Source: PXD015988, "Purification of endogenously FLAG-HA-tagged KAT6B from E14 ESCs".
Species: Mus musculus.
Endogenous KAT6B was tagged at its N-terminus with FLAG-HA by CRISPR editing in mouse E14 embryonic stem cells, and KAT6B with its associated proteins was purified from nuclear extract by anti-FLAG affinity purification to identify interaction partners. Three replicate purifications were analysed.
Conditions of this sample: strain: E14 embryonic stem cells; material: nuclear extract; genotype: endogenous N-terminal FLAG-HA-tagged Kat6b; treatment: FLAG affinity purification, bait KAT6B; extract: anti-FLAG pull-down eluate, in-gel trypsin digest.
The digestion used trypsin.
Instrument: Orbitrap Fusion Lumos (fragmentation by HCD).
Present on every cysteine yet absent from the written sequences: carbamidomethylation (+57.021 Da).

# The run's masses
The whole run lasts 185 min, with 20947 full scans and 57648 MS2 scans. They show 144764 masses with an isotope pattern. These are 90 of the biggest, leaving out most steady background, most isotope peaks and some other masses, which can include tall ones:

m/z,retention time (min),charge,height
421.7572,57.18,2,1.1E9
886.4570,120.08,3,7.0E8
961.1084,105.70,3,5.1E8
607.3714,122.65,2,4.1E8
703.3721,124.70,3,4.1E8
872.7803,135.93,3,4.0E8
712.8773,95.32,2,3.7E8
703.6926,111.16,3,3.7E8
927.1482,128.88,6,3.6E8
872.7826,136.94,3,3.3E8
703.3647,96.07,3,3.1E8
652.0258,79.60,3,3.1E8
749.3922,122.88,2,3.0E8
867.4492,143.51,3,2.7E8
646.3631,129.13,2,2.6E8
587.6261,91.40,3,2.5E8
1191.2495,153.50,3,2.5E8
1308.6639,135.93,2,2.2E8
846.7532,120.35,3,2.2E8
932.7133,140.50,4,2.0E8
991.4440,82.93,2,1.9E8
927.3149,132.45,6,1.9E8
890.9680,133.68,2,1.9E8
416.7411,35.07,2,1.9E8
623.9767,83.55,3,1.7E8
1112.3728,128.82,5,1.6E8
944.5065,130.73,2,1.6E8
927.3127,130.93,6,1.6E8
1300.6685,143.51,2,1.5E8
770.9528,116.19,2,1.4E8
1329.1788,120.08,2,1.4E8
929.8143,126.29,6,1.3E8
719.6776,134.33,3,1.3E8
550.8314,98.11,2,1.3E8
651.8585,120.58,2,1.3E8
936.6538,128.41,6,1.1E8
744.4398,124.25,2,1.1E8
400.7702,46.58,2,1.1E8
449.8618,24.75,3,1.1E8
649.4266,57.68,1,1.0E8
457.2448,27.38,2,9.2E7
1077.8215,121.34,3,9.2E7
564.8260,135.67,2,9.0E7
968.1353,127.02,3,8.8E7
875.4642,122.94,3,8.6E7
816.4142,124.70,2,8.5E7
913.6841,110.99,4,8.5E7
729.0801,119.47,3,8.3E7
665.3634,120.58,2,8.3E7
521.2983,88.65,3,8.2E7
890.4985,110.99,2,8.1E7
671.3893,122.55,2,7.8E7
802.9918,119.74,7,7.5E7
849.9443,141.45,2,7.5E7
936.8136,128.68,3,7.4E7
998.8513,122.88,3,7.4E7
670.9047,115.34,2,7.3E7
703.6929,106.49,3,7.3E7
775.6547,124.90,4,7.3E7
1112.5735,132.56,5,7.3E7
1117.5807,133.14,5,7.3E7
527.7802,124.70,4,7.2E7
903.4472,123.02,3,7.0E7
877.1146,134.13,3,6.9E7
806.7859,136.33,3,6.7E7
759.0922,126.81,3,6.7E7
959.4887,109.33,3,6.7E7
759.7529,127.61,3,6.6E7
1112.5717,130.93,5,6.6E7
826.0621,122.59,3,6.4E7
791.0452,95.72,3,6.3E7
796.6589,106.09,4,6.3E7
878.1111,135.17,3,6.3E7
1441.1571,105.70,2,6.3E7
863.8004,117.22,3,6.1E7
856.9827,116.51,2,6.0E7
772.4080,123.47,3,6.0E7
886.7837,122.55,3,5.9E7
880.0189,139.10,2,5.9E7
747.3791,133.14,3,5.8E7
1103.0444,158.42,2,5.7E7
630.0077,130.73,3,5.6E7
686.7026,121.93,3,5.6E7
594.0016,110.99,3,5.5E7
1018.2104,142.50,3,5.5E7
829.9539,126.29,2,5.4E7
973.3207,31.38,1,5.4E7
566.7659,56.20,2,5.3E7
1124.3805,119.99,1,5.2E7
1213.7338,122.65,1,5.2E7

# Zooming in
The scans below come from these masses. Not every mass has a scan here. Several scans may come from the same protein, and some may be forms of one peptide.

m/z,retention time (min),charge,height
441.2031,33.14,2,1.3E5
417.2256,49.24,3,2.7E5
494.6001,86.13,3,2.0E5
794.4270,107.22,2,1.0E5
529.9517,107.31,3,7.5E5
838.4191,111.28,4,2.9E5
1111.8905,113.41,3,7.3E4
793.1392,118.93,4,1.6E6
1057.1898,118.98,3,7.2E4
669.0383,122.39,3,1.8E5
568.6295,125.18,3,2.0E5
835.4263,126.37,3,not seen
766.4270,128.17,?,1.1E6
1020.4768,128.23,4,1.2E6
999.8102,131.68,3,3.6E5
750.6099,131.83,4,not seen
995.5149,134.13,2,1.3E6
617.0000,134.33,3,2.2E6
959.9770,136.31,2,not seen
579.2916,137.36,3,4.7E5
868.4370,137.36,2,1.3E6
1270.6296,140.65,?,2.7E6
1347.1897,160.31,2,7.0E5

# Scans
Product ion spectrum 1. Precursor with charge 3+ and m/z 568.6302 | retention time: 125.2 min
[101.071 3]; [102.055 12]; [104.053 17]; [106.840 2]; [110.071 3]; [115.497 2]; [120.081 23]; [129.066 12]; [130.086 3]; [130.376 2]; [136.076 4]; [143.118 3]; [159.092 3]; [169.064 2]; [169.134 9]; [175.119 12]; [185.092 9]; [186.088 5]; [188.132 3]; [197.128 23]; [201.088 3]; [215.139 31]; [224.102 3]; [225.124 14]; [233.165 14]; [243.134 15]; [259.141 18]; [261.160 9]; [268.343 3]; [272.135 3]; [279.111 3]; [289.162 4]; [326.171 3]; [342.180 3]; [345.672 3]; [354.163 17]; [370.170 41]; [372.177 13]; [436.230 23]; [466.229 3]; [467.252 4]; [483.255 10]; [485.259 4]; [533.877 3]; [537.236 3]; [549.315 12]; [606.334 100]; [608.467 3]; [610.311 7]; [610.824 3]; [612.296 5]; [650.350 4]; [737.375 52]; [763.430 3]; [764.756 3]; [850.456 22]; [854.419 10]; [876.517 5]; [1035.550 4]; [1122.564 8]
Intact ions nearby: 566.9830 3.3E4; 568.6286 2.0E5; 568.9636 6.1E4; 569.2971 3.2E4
Likeliest peptide: EIELPSGQLMGLFNR
Match probability: 99%
From: RNA cytidine acetyltransferase (Nat10, Q8K224)
What each peak is:
606.334,y5
737.375,y6
370.170,int(PSGQ)
215.139,a2
120.081,imm. F
436.230,y3
850.456,y7
354.163,b3-H2O
104.053,imm. M
243.134,b2
233.165,int(LF-CO)
225.124,b2-H2O
372.177,b3
102.055,a1
549.315,y4
175.119,y1
854.419,b8
483.255,int(PSGQL)
261.160,int(LF)
185.092,int(PS)
1122.564,y10
610.311,y11++
186.088,int(GQ)
485.259,b4
289.162,y2
1035.550,y9
467.252,b4-H2O
272.135,y2-NH3
101.071,imm. Q

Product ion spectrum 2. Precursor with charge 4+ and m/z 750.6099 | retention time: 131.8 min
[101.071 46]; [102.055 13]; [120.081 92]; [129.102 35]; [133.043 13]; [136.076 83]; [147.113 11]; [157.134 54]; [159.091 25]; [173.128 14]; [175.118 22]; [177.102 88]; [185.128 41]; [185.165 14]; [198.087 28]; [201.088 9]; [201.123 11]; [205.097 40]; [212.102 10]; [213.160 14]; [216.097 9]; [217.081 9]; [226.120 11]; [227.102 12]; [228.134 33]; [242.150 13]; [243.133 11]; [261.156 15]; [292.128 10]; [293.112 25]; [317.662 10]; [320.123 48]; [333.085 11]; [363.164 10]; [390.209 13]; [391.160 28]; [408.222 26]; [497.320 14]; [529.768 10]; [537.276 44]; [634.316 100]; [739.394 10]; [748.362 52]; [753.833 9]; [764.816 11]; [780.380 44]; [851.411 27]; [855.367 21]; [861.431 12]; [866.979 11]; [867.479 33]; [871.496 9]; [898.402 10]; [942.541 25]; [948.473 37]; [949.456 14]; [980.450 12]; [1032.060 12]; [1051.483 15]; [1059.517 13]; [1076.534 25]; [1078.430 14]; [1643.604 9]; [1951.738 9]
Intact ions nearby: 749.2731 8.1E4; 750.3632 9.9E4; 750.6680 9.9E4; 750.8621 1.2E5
Likeliest peptide: GFDALQYQEHLDYEIVQSLNPEFNK with an M+2 precursor
Match probability: 95%
From: RNA cytidine acetyltransferase (Nat10, Q8K224)
What each peak is:
634.316,y5
120.081,imm. F
177.102,a2
136.076,imm. Y
157.134,int(AL-CO)
748.362,y6
320.123,b3
101.071,imm. Q
185.128,int(AL)
205.097,b2
948.473,y8
129.102,y1-H2O
228.134,int(VQ)
391.160,b4
198.087,int(QS-H2O)
408.222,y3
293.112,int(YE)
1076.534,y9
855.367,b14++
261.156,y2
213.160,int(IV)
185.165,int(IV-CO)
173.128,int(SL-CO)
102.055,imm. E
1059.517,y9-NH3
390.209,y3-H2O
242.150,int(LQ)
227.102,int(PE)
861.431,y7
201.123,int(SL)
147.113,y1
243.133,int(EI)
212.102,int(NP)
292.128,a3
363.164,a4
317.662,y5++
529.768,y9-H2O++
216.097,int(QS)

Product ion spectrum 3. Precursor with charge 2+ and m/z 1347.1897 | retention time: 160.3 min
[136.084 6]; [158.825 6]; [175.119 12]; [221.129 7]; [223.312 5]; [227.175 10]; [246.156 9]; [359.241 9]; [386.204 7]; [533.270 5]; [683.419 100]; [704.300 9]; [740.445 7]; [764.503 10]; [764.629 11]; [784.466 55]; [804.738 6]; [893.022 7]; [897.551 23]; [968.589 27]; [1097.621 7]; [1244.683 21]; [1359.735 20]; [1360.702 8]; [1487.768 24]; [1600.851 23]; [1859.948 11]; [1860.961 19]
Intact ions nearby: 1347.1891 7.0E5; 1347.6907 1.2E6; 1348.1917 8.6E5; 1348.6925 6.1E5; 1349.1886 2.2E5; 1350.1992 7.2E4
Likeliest peptide: ILGNTFGMCVLQDFEALTPNLLAR
Match probability: 99%
From: RNA cytidine acetyltransferase (Nat10, Q8K224)
What each peak is:
683.419,y6
784.466,y7
968.589,y9
1487.768,y13
1600.851,y14
897.551,y8
1244.683,y11
1359.735,y12
1860.961,y16 13C
175.119,y1
1859.948,y16
227.175,b2
359.241,y3
246.156,y2
1097.621,y10
386.204,int(LGNT)

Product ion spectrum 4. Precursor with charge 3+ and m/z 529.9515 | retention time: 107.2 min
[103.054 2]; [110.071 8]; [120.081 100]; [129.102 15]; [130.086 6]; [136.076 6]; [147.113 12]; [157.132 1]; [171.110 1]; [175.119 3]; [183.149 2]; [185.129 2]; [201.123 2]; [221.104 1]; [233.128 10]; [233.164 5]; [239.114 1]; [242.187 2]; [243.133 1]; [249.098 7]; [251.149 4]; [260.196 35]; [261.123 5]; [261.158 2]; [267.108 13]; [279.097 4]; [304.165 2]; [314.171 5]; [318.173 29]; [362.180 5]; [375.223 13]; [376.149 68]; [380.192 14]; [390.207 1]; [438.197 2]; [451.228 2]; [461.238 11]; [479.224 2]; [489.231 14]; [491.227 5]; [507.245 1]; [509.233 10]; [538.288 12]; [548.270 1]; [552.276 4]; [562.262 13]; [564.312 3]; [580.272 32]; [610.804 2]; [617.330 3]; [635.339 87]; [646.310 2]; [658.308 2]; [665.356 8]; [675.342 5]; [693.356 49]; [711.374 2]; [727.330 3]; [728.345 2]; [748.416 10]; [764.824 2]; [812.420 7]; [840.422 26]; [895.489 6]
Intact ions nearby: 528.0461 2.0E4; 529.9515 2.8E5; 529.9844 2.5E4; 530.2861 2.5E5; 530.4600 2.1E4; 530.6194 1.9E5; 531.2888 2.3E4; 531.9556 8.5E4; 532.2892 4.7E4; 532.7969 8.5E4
Likeliest peptide: EHLEALFLPYDLK
Match probability: 99%
From: RNA cytidine acetyltransferase (Nat10, Q8K224)
What each peak is:
120.081,imm. F
635.339,y5
376.149,int(PYD)
693.356,b6
260.196,y2
580.272,b5
318.173,y5++
840.422,b7
129.102,y1-H2O
380.192,b3
489.231,int(LPYD)
562.262,b5-H2O
267.108,b2
375.223,y3
147.113,y1
538.288,y4
461.238,int(EALF)
233.128,int(PY-CO)
748.416,y6
509.233,b4
110.071,imm. H
665.356,a6
249.098,b2-H2O
895.489,y7
136.076,imm. Y
130.086,y1-NH3
491.227,b4-H2O
362.180,b3-H2O
233.164,int(LF-CO)
314.171,int(LEA)
261.123,int(PY)
675.342,b6-H2O
251.149,int(HL)
279.097,int(YD)
552.276,a5
617.330,y5-H2O
451.228,int(HLEA)
242.187,y2-H2O
261.158,int(LF)
185.129,int(AL)
243.133,int(LE)
157.132,int(AL-CO)
239.114,a2

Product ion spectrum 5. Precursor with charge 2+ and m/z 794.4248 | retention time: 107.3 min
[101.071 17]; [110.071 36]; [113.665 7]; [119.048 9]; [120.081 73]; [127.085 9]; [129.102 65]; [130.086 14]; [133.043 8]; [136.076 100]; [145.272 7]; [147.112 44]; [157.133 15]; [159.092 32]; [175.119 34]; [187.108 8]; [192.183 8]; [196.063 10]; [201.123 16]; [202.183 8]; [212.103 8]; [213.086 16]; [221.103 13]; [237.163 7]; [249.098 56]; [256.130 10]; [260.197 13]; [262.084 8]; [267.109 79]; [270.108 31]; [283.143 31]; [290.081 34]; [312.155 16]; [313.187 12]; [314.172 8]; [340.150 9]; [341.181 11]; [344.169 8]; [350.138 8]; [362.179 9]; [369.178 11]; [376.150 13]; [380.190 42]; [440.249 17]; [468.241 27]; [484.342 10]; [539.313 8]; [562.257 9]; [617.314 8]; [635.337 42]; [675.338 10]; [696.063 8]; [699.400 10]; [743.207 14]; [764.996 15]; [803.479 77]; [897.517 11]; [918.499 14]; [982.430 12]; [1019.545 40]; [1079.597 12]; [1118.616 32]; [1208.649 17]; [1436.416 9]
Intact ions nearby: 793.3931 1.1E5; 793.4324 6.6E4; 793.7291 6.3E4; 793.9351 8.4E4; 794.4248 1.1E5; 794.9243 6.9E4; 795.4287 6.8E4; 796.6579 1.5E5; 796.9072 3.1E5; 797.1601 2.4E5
The same neutral mass as scan 4, in a different charge state and at about the same time. Recurring here: scan 4's b2, b3, y1, y2 and y5.
Likeliest peptide: EHLEALFLPYDLK
Match probability: 99%
From: RNA cytidine acetyltransferase (Nat10, Q8K224)
What each peak is:
136.076,imm. Y
267.109,b2
120.081,imm. F
129.102,y1-H2O
249.098,b2-H2O
147.112,y1
380.190,b3
635.337,y5
110.071,imm. H
1208.649,y10
130.086,y1-NH3
260.197,y2
376.150,int(PYD)
1079.597,y9
675.338,b6-H2O
562.257,b5-H2O
362.179,b3-H2O
314.172,int(LEA)

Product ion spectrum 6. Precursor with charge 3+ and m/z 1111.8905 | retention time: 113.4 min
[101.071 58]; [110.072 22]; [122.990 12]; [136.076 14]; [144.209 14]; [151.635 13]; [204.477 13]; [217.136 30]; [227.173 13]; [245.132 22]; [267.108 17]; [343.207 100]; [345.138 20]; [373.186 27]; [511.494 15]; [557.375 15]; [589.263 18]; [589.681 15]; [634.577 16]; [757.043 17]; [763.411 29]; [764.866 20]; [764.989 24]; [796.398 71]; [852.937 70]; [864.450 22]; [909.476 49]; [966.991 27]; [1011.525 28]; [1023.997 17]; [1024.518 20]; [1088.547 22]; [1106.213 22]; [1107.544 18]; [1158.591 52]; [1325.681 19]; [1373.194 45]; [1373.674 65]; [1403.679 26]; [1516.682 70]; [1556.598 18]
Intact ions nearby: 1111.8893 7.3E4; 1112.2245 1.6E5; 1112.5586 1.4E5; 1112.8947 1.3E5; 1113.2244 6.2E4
Likeliest peptide: MLQTDPTARPTIHELLNDEFFTSGYIPAR
Match probability: 90%
From: Serine/threonine-protein kinase PLK1 (Plk1, Q07832)
What each peak is:
343.207,y3
796.398,b14++
852.937,b15++
1516.682,y13
101.071,imm. Q
1158.591,y10
909.476,b16++
1373.194,y24++
217.136,a2
763.411,y7
1011.525,y9
373.186,b3
864.450,y8
1106.213,p-NH3+++
245.132,b2
1088.547,b19++
110.072,imm. H
345.138,int(QTD)
1325.681,b12
589.263,b5
267.108,int(HE)
136.076,imm. Y
227.173,int(LL)

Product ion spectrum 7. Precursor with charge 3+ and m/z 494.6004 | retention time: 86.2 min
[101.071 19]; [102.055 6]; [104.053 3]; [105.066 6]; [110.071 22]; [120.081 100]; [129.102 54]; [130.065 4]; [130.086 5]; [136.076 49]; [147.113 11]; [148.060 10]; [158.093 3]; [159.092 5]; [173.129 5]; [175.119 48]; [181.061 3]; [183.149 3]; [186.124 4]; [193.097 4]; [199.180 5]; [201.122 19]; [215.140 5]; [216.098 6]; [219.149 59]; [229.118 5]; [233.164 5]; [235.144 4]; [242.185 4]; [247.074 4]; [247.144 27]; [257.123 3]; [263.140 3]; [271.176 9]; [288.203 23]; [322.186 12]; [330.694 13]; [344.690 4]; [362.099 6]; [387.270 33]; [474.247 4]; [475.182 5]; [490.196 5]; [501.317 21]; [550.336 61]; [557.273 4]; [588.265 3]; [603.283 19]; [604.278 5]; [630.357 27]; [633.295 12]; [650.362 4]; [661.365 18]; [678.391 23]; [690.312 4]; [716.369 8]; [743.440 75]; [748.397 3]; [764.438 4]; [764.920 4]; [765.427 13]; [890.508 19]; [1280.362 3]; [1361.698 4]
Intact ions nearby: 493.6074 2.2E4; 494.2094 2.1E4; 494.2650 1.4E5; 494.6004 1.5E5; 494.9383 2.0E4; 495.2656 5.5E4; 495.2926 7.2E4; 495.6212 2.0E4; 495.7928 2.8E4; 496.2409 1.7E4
Likeliest peptide: LKDMDLSQYVIR with an M+1 precursor
Match probability: 99%
From: RNA cytidine acetyltransferase (Nat10, Q8K224)
What each peak is:
550.336,y4
136.076,imm. Y
175.119,y1
387.270,y3
288.203,y2
678.391,y5
101.071,imm. Q
603.283,b5
661.365,y5-NH3
765.427,y6
271.176,y2-NH3
716.369,b6
362.099,int(DMD)
490.196,int(KDMD)
475.182,int(DMDL)
242.185,b2
748.397,y6-NH3
104.053,imm. M
158.093,y1-NH3

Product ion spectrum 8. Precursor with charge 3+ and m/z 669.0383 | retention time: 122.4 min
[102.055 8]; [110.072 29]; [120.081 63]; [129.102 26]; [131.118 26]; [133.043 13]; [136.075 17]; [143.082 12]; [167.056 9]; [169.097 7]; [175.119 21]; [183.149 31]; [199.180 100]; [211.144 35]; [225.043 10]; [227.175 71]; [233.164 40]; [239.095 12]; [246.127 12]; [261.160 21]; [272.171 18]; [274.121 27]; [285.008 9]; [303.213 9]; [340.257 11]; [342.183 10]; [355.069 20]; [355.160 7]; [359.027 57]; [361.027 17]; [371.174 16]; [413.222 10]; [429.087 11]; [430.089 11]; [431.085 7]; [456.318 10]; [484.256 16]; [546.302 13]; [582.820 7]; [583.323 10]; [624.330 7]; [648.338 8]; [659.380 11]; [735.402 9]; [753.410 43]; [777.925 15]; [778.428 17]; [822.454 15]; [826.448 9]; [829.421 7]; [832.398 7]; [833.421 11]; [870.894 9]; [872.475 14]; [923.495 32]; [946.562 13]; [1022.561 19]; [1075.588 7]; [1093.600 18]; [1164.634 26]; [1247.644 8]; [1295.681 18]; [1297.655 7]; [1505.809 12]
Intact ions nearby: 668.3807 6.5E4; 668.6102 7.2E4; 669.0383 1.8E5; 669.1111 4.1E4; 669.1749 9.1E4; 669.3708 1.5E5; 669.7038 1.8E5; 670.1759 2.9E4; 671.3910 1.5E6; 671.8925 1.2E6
Likeliest peptide: LILCPLMAAVTYINEKR
Match probability: 99%
From: Serine/threonine-protein kinase PLK1 (Plk1, Q07832)
What each peak is:
199.180,a2
227.175,b2
753.410,y13++
923.495,y7
274.121,int(MAA)
1164.634,y10
175.119,y1
1022.561,y8
1093.600,y9
1295.681,y11
136.075,imm. Y
484.256,int(ILCP)
371.174,int(LCP)
822.454,y6
133.043,imm. C(cam)
546.302,y4
1505.809,y13
340.257,b3
659.380,y5
833.421,y14++
413.222,int(PLMA)
342.183,int(PLM)
583.323,int(PLMAAV)
303.213,y2
102.055,imm. E
648.338,y11++
1075.588,y9-H2O
582.820,y10++

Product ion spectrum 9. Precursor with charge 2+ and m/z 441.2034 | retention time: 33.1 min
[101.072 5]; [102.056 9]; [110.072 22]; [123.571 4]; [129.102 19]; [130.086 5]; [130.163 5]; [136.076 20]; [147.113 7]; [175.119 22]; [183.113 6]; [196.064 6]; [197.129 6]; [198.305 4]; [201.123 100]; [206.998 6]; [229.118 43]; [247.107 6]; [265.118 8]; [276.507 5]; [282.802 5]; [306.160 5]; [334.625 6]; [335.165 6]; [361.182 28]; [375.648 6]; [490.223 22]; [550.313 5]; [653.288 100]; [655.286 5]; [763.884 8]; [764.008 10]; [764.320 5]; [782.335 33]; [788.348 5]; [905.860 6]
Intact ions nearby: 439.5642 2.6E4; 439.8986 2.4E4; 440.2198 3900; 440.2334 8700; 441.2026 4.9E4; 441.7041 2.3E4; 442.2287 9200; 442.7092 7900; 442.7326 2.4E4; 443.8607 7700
Likeliest peptide: VEYEGER
Match probability: 99%
From: Serine/threonine-protein kinase PLK1 (Plk1, Q07832)
What each peak is:
201.123,a2
653.288,y5
229.118,b2
782.335,y6
361.182,y3
490.223,y4
175.119,y1
136.076,imm. Y
102.056,imm. E
764.320,y6-H2O

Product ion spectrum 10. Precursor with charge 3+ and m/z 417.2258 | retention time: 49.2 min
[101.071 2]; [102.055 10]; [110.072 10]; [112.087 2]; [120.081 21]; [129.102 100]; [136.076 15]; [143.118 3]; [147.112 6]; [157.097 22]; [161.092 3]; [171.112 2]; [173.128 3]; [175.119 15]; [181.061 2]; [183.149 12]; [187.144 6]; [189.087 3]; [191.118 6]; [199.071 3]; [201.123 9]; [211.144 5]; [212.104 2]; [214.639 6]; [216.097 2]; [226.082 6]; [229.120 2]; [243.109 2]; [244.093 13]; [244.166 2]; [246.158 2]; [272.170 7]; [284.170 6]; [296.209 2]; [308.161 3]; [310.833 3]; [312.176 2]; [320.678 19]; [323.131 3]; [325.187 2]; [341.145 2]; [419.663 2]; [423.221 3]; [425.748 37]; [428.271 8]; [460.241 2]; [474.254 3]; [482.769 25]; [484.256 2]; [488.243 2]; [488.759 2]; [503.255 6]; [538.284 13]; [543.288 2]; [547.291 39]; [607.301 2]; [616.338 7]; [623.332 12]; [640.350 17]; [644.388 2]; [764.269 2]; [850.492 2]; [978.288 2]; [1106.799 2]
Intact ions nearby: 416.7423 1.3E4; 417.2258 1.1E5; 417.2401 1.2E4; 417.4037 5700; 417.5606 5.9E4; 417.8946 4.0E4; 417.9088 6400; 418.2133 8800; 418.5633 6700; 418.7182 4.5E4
Likeliest peptide: GVENPLPDRPR
Match probability: 99%
From: Serine/threonine-protein kinase PLK1 (Plk1, Q07832)
What each peak is:
129.102,a2
547.291,y9++
425.748,y7++
482.769,y8++
157.097,b2
320.678,y5++
640.350,y5
175.119,y1
538.284,b10++
244.093,int(EN)
183.149,int(PL-CO)
623.332,y5-NH3
102.055,imm. E
428.271,y3
272.170,y2
214.639,y3++
226.082,int(EN-H2O)
211.144,int(PL)
474.254,y8-NH3++
423.221,int(PLPD)
112.087,imm. R-NH3
212.104,int(NP)
216.097,int(EN-CO)
850.492,y7
341.145,int(ENP)
325.187,int(NPL)

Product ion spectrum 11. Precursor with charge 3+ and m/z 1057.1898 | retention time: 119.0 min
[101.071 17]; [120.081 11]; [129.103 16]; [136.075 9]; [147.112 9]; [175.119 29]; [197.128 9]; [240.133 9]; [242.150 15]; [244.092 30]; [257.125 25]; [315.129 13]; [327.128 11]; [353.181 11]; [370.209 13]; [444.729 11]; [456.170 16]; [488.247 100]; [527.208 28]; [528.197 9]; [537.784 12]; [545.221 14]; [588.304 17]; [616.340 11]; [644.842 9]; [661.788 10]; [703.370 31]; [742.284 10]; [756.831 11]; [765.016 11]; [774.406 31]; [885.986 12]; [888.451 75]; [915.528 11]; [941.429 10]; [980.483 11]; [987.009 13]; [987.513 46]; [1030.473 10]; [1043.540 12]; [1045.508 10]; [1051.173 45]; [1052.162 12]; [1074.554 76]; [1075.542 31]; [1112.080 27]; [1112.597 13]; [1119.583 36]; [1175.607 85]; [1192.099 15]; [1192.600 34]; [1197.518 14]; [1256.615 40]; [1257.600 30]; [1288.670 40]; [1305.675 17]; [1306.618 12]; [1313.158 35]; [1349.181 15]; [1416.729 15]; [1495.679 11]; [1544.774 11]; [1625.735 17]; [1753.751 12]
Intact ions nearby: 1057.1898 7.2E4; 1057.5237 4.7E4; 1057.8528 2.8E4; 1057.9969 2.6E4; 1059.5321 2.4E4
Likeliest peptide: ETNEAIECHLSDLLQQLTSVNASKPSER
Match probability: 90%
From: Serine/threonine-protein kinase PLK1 (Plk1, Q07832)
What each peak is:
488.247,y4
1175.607,y11
1074.554,y10
888.451,y8
987.513,y9
1051.173,p-H2O+++
1256.615,y22++
1288.670,y12
1313.158,y23++
1192.600,y21++ 13C
774.406,y7
703.370,y6
244.092,int(NE)
175.119,y1
527.208,b5-H2O
1112.080,y20++
257.125,int(QQ)
101.071,imm. Q
588.304,y11++
1625.735,b14
456.170,b4-H2O
1416.729,y13
242.150,int(LQ)
1192.099,y21++
545.221,b5
1197.518,b10
370.209,int(LQQ)
987.009,y18++
315.129,int(NEA)
885.986,y16++
1043.540,y19++
537.784,y10++
327.128,b3-H2O
444.729,y8++
616.340,y5
756.831,b13++
1544.774,y14
980.483,y26+++
941.429,b16++
528.197,b5-NH3
644.842,y12++

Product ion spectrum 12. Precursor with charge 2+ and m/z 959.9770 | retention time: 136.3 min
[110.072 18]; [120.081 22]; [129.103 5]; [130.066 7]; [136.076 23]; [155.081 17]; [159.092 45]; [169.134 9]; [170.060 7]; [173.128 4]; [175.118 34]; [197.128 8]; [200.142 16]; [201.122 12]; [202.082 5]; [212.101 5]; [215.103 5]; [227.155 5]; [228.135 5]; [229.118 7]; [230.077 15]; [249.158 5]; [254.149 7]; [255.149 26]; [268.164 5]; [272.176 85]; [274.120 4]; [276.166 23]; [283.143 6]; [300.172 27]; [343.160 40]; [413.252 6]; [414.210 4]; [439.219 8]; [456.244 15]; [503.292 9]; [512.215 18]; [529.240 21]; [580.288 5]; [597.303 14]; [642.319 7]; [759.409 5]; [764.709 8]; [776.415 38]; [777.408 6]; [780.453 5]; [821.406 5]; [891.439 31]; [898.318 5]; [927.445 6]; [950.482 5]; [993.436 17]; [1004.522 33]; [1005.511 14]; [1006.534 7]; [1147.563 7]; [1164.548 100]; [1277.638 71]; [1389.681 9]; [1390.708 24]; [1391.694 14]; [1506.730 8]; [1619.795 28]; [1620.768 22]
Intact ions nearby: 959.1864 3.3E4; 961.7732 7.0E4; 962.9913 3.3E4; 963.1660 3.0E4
Likeliest peptide: WLNDLLCLDCLNITR
Match probability: 99%
From: RNA cytidine acetyltransferase (Nat10, Q8K224)
What each peak is:
1164.548,y9
272.176,a2
1277.638,y10
159.092,imm. W
343.160,int(LND)
776.415,y6
175.118,y1
1004.522,y8
891.439,y7
1619.795,y13
300.172,b2
1390.708,y11
276.166,y2
529.240,b4
512.215,b4-NH3
456.244,int(LNDL)
230.077,int(ND)
201.122,int(DL-CO)
503.292,y4
229.118,int(DL)
642.319,b5
202.082,int(ND-CO)
228.135,int(LN)
274.120,int(LC)
414.210,b3

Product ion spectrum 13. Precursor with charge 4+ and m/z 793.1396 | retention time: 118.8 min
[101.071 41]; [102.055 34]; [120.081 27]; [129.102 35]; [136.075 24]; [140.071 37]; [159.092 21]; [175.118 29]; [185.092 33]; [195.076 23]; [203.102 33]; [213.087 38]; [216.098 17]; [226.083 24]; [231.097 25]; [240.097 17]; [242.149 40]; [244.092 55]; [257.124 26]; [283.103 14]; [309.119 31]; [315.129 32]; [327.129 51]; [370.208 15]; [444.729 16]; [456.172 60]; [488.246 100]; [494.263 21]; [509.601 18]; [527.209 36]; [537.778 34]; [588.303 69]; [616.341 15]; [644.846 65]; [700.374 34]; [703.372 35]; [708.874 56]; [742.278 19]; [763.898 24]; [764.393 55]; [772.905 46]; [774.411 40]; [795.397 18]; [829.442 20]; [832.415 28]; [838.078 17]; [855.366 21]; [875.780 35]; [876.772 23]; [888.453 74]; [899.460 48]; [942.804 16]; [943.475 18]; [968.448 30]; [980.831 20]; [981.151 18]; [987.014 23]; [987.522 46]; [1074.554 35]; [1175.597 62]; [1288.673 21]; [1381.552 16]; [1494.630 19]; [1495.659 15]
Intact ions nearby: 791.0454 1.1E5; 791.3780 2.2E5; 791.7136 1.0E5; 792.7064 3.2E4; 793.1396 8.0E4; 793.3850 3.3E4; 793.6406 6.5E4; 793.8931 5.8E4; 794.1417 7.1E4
The same neutral mass as scan 11, at another charge and at about the same time. Recurring here: that scan's y9, y10, y10++, y11, y11++, y12, y12++ and y18++.
Likeliest peptide: ETNEAIECHLSDLLQQLTSVNASKPSER
Match probability: 99%
From: Serine/threonine-protein kinase PLK1 (Plk1, Q07832)
What each peak is:
488.246,y4
888.453,y8
588.303,y11++
644.846,y12++
1175.597,y11
456.172,b4-H2O
708.874,y13++
244.092,int(NE)
764.393,y14-NH3++
327.129,b3-H2O
899.460,y24+++
772.905,y14++
987.522,y9
101.071,imm. Q
774.411,y7
242.149,int(LQ)
213.087,b2-H2O
527.209,b5-H2O
875.780,y23+++
703.372,y6
1074.554,y10
537.778,y10++
102.055,a1
203.102,a2
185.092,int(PS)
315.129,int(NEA)
175.118,y1
257.124,int(QQ)
231.097,b2
763.898,y14-H2O++
226.083,int(NE-H2O)
987.014,y18++
494.263,y9++
1288.673,y12
829.442,y15++
216.098,int(TN)
838.078,y22+++
444.729,y8++
616.341,y5
370.208,int(LQQ)

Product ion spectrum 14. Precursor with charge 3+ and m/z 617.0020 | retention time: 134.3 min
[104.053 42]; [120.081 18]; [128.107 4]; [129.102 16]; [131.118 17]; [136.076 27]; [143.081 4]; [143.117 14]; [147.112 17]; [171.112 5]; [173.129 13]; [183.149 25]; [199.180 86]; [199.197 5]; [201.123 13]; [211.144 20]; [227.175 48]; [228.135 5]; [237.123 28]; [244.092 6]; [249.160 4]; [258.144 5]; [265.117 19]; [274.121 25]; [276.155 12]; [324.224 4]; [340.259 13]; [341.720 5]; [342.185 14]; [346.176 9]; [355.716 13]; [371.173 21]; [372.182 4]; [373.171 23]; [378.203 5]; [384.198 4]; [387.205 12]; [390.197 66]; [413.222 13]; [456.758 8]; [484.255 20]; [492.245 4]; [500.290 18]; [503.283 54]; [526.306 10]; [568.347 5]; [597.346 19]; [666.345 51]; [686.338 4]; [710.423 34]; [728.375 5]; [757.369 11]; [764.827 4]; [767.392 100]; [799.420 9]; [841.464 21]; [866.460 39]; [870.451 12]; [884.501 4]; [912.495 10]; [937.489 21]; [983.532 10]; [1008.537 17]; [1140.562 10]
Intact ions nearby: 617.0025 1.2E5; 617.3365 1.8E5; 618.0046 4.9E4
Compared with scan 8, the neutral mass is about 156.11 Da lighter. The peaks in common include that scan's b2 and b3. Shifted by that mass: that scan's y4 to 390.197 (y3 here), y5 to 503.283 (y4 here), y6 to 666.345 (y5 here), y7 to 767.392 (y6 here), y8 to 866.460 (y7 here).
Likeliest peptide: LILCPLMAAVTYINEK
Match probability: 99%
From: Serine/threonine-protein kinase PLK1 (Plk1, Q07832)
What each peak is:
767.392,y6
199.180,a2
390.197,y3
503.283,y4
666.345,y5
227.175,b2
104.053,imm. M
866.460,y7
710.423,b6
237.123,int(TY-CO)
136.076,imm. Y
183.149,int(PL-CO)
274.121,int(LC)
373.171,y3-NH3
371.173,int(LCP)
841.464,b7
937.489,y8
484.255,int(ILCP)
211.144,int(PL)
265.117,int(TY)
597.346,b5
500.290,b4
147.112,y1
1008.537,y9
129.102,y1-H2O
143.117,int(AV-CO)
342.185,int(PLM)
173.129,int(VT-CO)
413.222,int(PLMA)
340.259,b3
201.123,int(VT)
387.205,int(ILC)
276.155,y2
983.532,b9
912.495,b8
244.092,int(NE)
228.135,int(IN)
258.144,y2-H2O
378.203,int(TYI)
171.112,int(AV)
372.182,y3-H2O
492.245,int(TYIN)
384.198,y6++
143.081,int(AA)

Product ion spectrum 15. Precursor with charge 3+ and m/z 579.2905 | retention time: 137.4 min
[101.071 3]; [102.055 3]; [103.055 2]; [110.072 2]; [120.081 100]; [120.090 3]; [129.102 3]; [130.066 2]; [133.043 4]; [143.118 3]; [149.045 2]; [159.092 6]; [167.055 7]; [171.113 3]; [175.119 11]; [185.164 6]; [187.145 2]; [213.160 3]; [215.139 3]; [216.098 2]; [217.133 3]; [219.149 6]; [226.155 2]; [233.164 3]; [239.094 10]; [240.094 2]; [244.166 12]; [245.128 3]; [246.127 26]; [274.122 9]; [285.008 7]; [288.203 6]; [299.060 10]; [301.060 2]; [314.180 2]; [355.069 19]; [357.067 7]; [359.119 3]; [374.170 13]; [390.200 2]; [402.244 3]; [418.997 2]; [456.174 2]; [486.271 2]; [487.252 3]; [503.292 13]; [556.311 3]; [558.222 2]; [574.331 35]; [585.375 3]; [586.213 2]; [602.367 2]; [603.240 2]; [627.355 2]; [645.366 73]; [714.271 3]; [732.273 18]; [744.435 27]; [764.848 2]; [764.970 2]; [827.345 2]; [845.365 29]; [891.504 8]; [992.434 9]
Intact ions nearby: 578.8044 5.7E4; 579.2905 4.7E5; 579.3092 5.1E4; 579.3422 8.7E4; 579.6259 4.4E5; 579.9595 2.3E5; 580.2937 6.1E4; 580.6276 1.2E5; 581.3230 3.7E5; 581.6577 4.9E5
Likeliest peptide: QDDPFELFVAATNIR
Match probability: 99%
From: RNA cytidine acetyltransferase (Nat10, Q8K224)
What each peak is:
120.081,imm. F
645.366,y6
574.331,y5
845.365,b7
744.435,y7
503.292,y4
374.170,int(PFE)
175.119,y1
992.434,b8
891.504,y8
288.203,y2
217.133,int(PF-CO)
402.244,y3
487.252,int(PFEL)
359.119,b3
245.128,int(PF)
171.113,int(VA)
714.271,b6-H2O
101.071,a1
102.055,imm. E
143.118,int(VA-CO)
603.240,b5
627.355,y6-H2O
314.180,y6-H2O++
586.213,b5-NH3
486.271,y4-NH3
456.174,b4
216.098,a2
390.200,int(FEL)

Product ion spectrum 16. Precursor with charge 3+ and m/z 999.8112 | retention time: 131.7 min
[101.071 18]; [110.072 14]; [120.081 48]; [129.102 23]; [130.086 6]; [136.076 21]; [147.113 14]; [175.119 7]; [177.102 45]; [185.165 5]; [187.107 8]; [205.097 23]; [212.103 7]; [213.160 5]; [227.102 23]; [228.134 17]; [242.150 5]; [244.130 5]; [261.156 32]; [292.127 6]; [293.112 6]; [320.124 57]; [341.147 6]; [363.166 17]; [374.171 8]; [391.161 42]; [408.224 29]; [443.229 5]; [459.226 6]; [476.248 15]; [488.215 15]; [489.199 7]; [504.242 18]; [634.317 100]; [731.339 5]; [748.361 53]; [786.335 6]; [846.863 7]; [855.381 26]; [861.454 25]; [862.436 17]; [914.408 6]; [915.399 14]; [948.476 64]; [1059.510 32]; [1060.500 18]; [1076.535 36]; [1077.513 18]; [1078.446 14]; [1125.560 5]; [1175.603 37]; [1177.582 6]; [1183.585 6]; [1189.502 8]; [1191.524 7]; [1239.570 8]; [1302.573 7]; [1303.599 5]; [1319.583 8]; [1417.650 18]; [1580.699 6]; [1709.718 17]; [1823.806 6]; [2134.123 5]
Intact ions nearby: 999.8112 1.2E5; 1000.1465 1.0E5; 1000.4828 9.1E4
Likeliest peptide: GFDALQYQEHLDYEIVQSLNPEFNK
Match probability: 99%
From: RNA cytidine acetyltransferase (Nat10, Q8K224)
What each peak is:
634.317,y5
948.476,y8
320.124,b3
748.361,y6
120.081,imm. F
177.102,a2
391.161,b4
1175.603,y10
1076.535,y9
261.156,y2
1059.510,y9-NH3
408.224,y3
855.381,b14++
129.102,y1-H2O
227.102,int(PE)
205.097,b2
136.076,imm. Y
101.071,imm. Q
504.242,b5
228.134,int(VQ)
363.166,a4
488.215,int(NPEF)
476.248,a5
110.072,imm. H
147.113,y1
374.171,int(PEF)
212.103,int(NP)
846.863,b14-NH3++
293.112,int(YE)
130.086,y1-NH3
292.127,a3
1580.699,b13
341.147,int(NPE)
731.339,y6-NH3
242.150,int(LQ)
185.165,int(IV-CO)
244.130,y2-NH3
213.160,int(IV)

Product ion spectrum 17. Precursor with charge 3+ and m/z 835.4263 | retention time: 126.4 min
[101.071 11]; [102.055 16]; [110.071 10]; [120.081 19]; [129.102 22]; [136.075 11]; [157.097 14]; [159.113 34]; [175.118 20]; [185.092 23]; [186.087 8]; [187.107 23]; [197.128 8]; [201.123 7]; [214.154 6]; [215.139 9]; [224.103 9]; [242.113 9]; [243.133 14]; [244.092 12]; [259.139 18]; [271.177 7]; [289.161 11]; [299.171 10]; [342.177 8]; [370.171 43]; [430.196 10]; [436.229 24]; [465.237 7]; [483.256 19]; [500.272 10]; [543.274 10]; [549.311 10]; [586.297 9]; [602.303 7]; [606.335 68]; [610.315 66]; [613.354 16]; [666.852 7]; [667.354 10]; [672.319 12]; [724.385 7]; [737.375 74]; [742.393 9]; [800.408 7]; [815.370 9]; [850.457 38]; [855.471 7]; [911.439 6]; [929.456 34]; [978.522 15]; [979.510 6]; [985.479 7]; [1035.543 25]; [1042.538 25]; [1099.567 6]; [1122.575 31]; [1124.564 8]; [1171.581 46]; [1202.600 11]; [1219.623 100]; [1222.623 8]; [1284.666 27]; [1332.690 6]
Likeliest peptide: SVDQLEKEIELPSGQLMGLFNR with an M+1 precursor
Match probability: 90%
From: RNA cytidine acetyltransferase (Nat10, Q8K224)
What each peak is:
1219.623,y11
737.375,y6
606.335,y5
610.315,y11++
1171.581,b10
370.171,int(PSGQ)
850.457,y7
159.113,a2
929.456,b8
1122.575,y10
1284.666,b11
1042.538,b9
1035.543,y9
436.229,y3
187.107,b2
185.092,int(PS)
175.118,y1
120.081,imm. F
483.256,int(PSGQL)
102.055,imm. E
978.522,y8
157.097,int(PS-CO)
243.133,int(LE)
244.092,int(DQ)
672.319,b6
1202.600,y11-NH3
289.161,y2
101.071,imm. Q
549.311,y4
430.196,b4
500.272,int(LEKE)
667.354,y12++ 13C
543.274,b5
299.171,int(GQL)
242.113,int(PSG)
224.103,int(PSG-H2O)
215.139,int(LE-CO)
586.297,b10++
186.087,int(GQ)
666.852,y12++
800.408,b7
465.237,b8++
911.439,b8-H2O
1099.567,b20-NH3++

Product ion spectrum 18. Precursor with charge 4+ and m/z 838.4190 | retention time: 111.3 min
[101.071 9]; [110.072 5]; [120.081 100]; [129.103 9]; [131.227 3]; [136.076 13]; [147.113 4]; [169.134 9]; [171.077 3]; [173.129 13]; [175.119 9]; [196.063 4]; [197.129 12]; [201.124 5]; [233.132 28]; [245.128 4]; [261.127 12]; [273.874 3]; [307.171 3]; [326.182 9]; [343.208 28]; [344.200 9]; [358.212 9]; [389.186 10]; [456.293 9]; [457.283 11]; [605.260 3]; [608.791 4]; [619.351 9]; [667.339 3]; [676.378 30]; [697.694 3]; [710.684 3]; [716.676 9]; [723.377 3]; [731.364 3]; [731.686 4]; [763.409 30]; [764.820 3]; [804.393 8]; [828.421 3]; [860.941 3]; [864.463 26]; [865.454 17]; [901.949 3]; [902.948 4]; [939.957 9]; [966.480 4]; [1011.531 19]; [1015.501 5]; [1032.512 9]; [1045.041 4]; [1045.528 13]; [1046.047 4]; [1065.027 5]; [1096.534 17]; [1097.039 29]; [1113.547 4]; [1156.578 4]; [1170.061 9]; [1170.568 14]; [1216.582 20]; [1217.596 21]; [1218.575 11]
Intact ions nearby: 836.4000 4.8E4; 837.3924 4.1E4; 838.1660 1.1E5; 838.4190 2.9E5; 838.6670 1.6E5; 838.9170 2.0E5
Likeliest peptide: M(+15.99)LQTDPTARPTIHELLNDEFFTSGYIPAR with an M+1 precursor
Match probability: 90%
Runners-up: M(+15.99)LQTDPTARPTIHELLN(+0.98)DEFFTSGYIPAR (5%)
The 1 Da shift has two readings: isotope or deamidation.
From: Serine/threonine-protein kinase PLK1 (Plk1, Q07832)
What each peak is, taking the likeliest candidate:
120.081,imm. F
763.409,y7
676.378,y6
1097.039,b19++ 13C
343.208,y3
233.132,a2
864.463,y8
1011.531,y9
1096.534,b19++
1170.568,b20++ 13C
136.076,imm. Y
261.127,b2
197.129,b2-CH4SO
389.186,b3
619.351,y5
1170.061,b20++
175.119,y1
456.293,y4
326.182,y3-NH3
101.071,imm. Q
804.393,b14++
110.072,imm. H
605.260,b5
860.941,b15++
731.364,b19+++

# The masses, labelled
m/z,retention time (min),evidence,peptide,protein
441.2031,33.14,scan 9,VEYEGER,Plk1
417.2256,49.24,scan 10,GVENPLPDRPR,Plk1
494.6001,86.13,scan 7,LKDMDLSQYVIR with an M+1 precursor,Nat10
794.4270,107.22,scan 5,EHLEALFLPYDLK,Nat10
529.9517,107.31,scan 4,EHLEALFLPYDLK,Nat10
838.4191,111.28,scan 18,M(+15.99)LQTDPTARPTIHELLNDEFFTSGYIPAR with an M+1 precursor,Plk1
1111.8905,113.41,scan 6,MLQTDPTARPTIHELLNDEFFTSGYIPAR,Plk1
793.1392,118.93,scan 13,ETNEAIECHLSDLLQQLTSVNASKPSER,Plk1
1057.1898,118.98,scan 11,ETNEAIECHLSDLLQQLTSVNASKPSER,Plk1
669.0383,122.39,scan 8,LILCPLMAAVTYINEKR,Plk1
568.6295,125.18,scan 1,EIELPSGQLMGLFNR,Nat10
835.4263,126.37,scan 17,SVDQLEKEIELPSGQLMGLFNR with an M+1 precursor,Nat10
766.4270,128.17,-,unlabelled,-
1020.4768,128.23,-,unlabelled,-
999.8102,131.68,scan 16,GFDALQYQEHLDYEIVQSLNPEFNK,Nat10
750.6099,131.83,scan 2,GFDALQYQEHLDYEIVQSLNPEFNK with an M+2 precursor,Nat10
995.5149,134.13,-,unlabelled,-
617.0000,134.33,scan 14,LILCPLMAAVTYINEK,Plk1
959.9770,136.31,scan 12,WLNDLLCLDCLNITR,Nat10
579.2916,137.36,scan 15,QDDPFELFVAATNIR,Nat10
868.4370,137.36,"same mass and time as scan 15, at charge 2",QDDPFELFVAATNIR,Nat10
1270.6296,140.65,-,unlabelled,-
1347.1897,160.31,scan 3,ILGNTFGMCVLQDFEALTPNLLAR,Nat10

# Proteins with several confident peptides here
- Scans 1, 2, 3, 4, 5, 7, 12, 15, 16 and 17: 8 peptides of RNA cytidine acetyltransferase (Nat10, Q8K224). These scans cover residues 89-103, 113-136, 329-353, 480-494, 811-823, 876-897 and 955-966 of its 1024 residues.
- Scans 6, 8, 9, 10, 11, 13, 14 and 18: 6 peptides of Serine/threonine-protein kinase PLK1 (Plk1, Q07832). These scans cover residues 201-207, 285-313, 346-356, 365-392 and 541-557 of its 603 residues.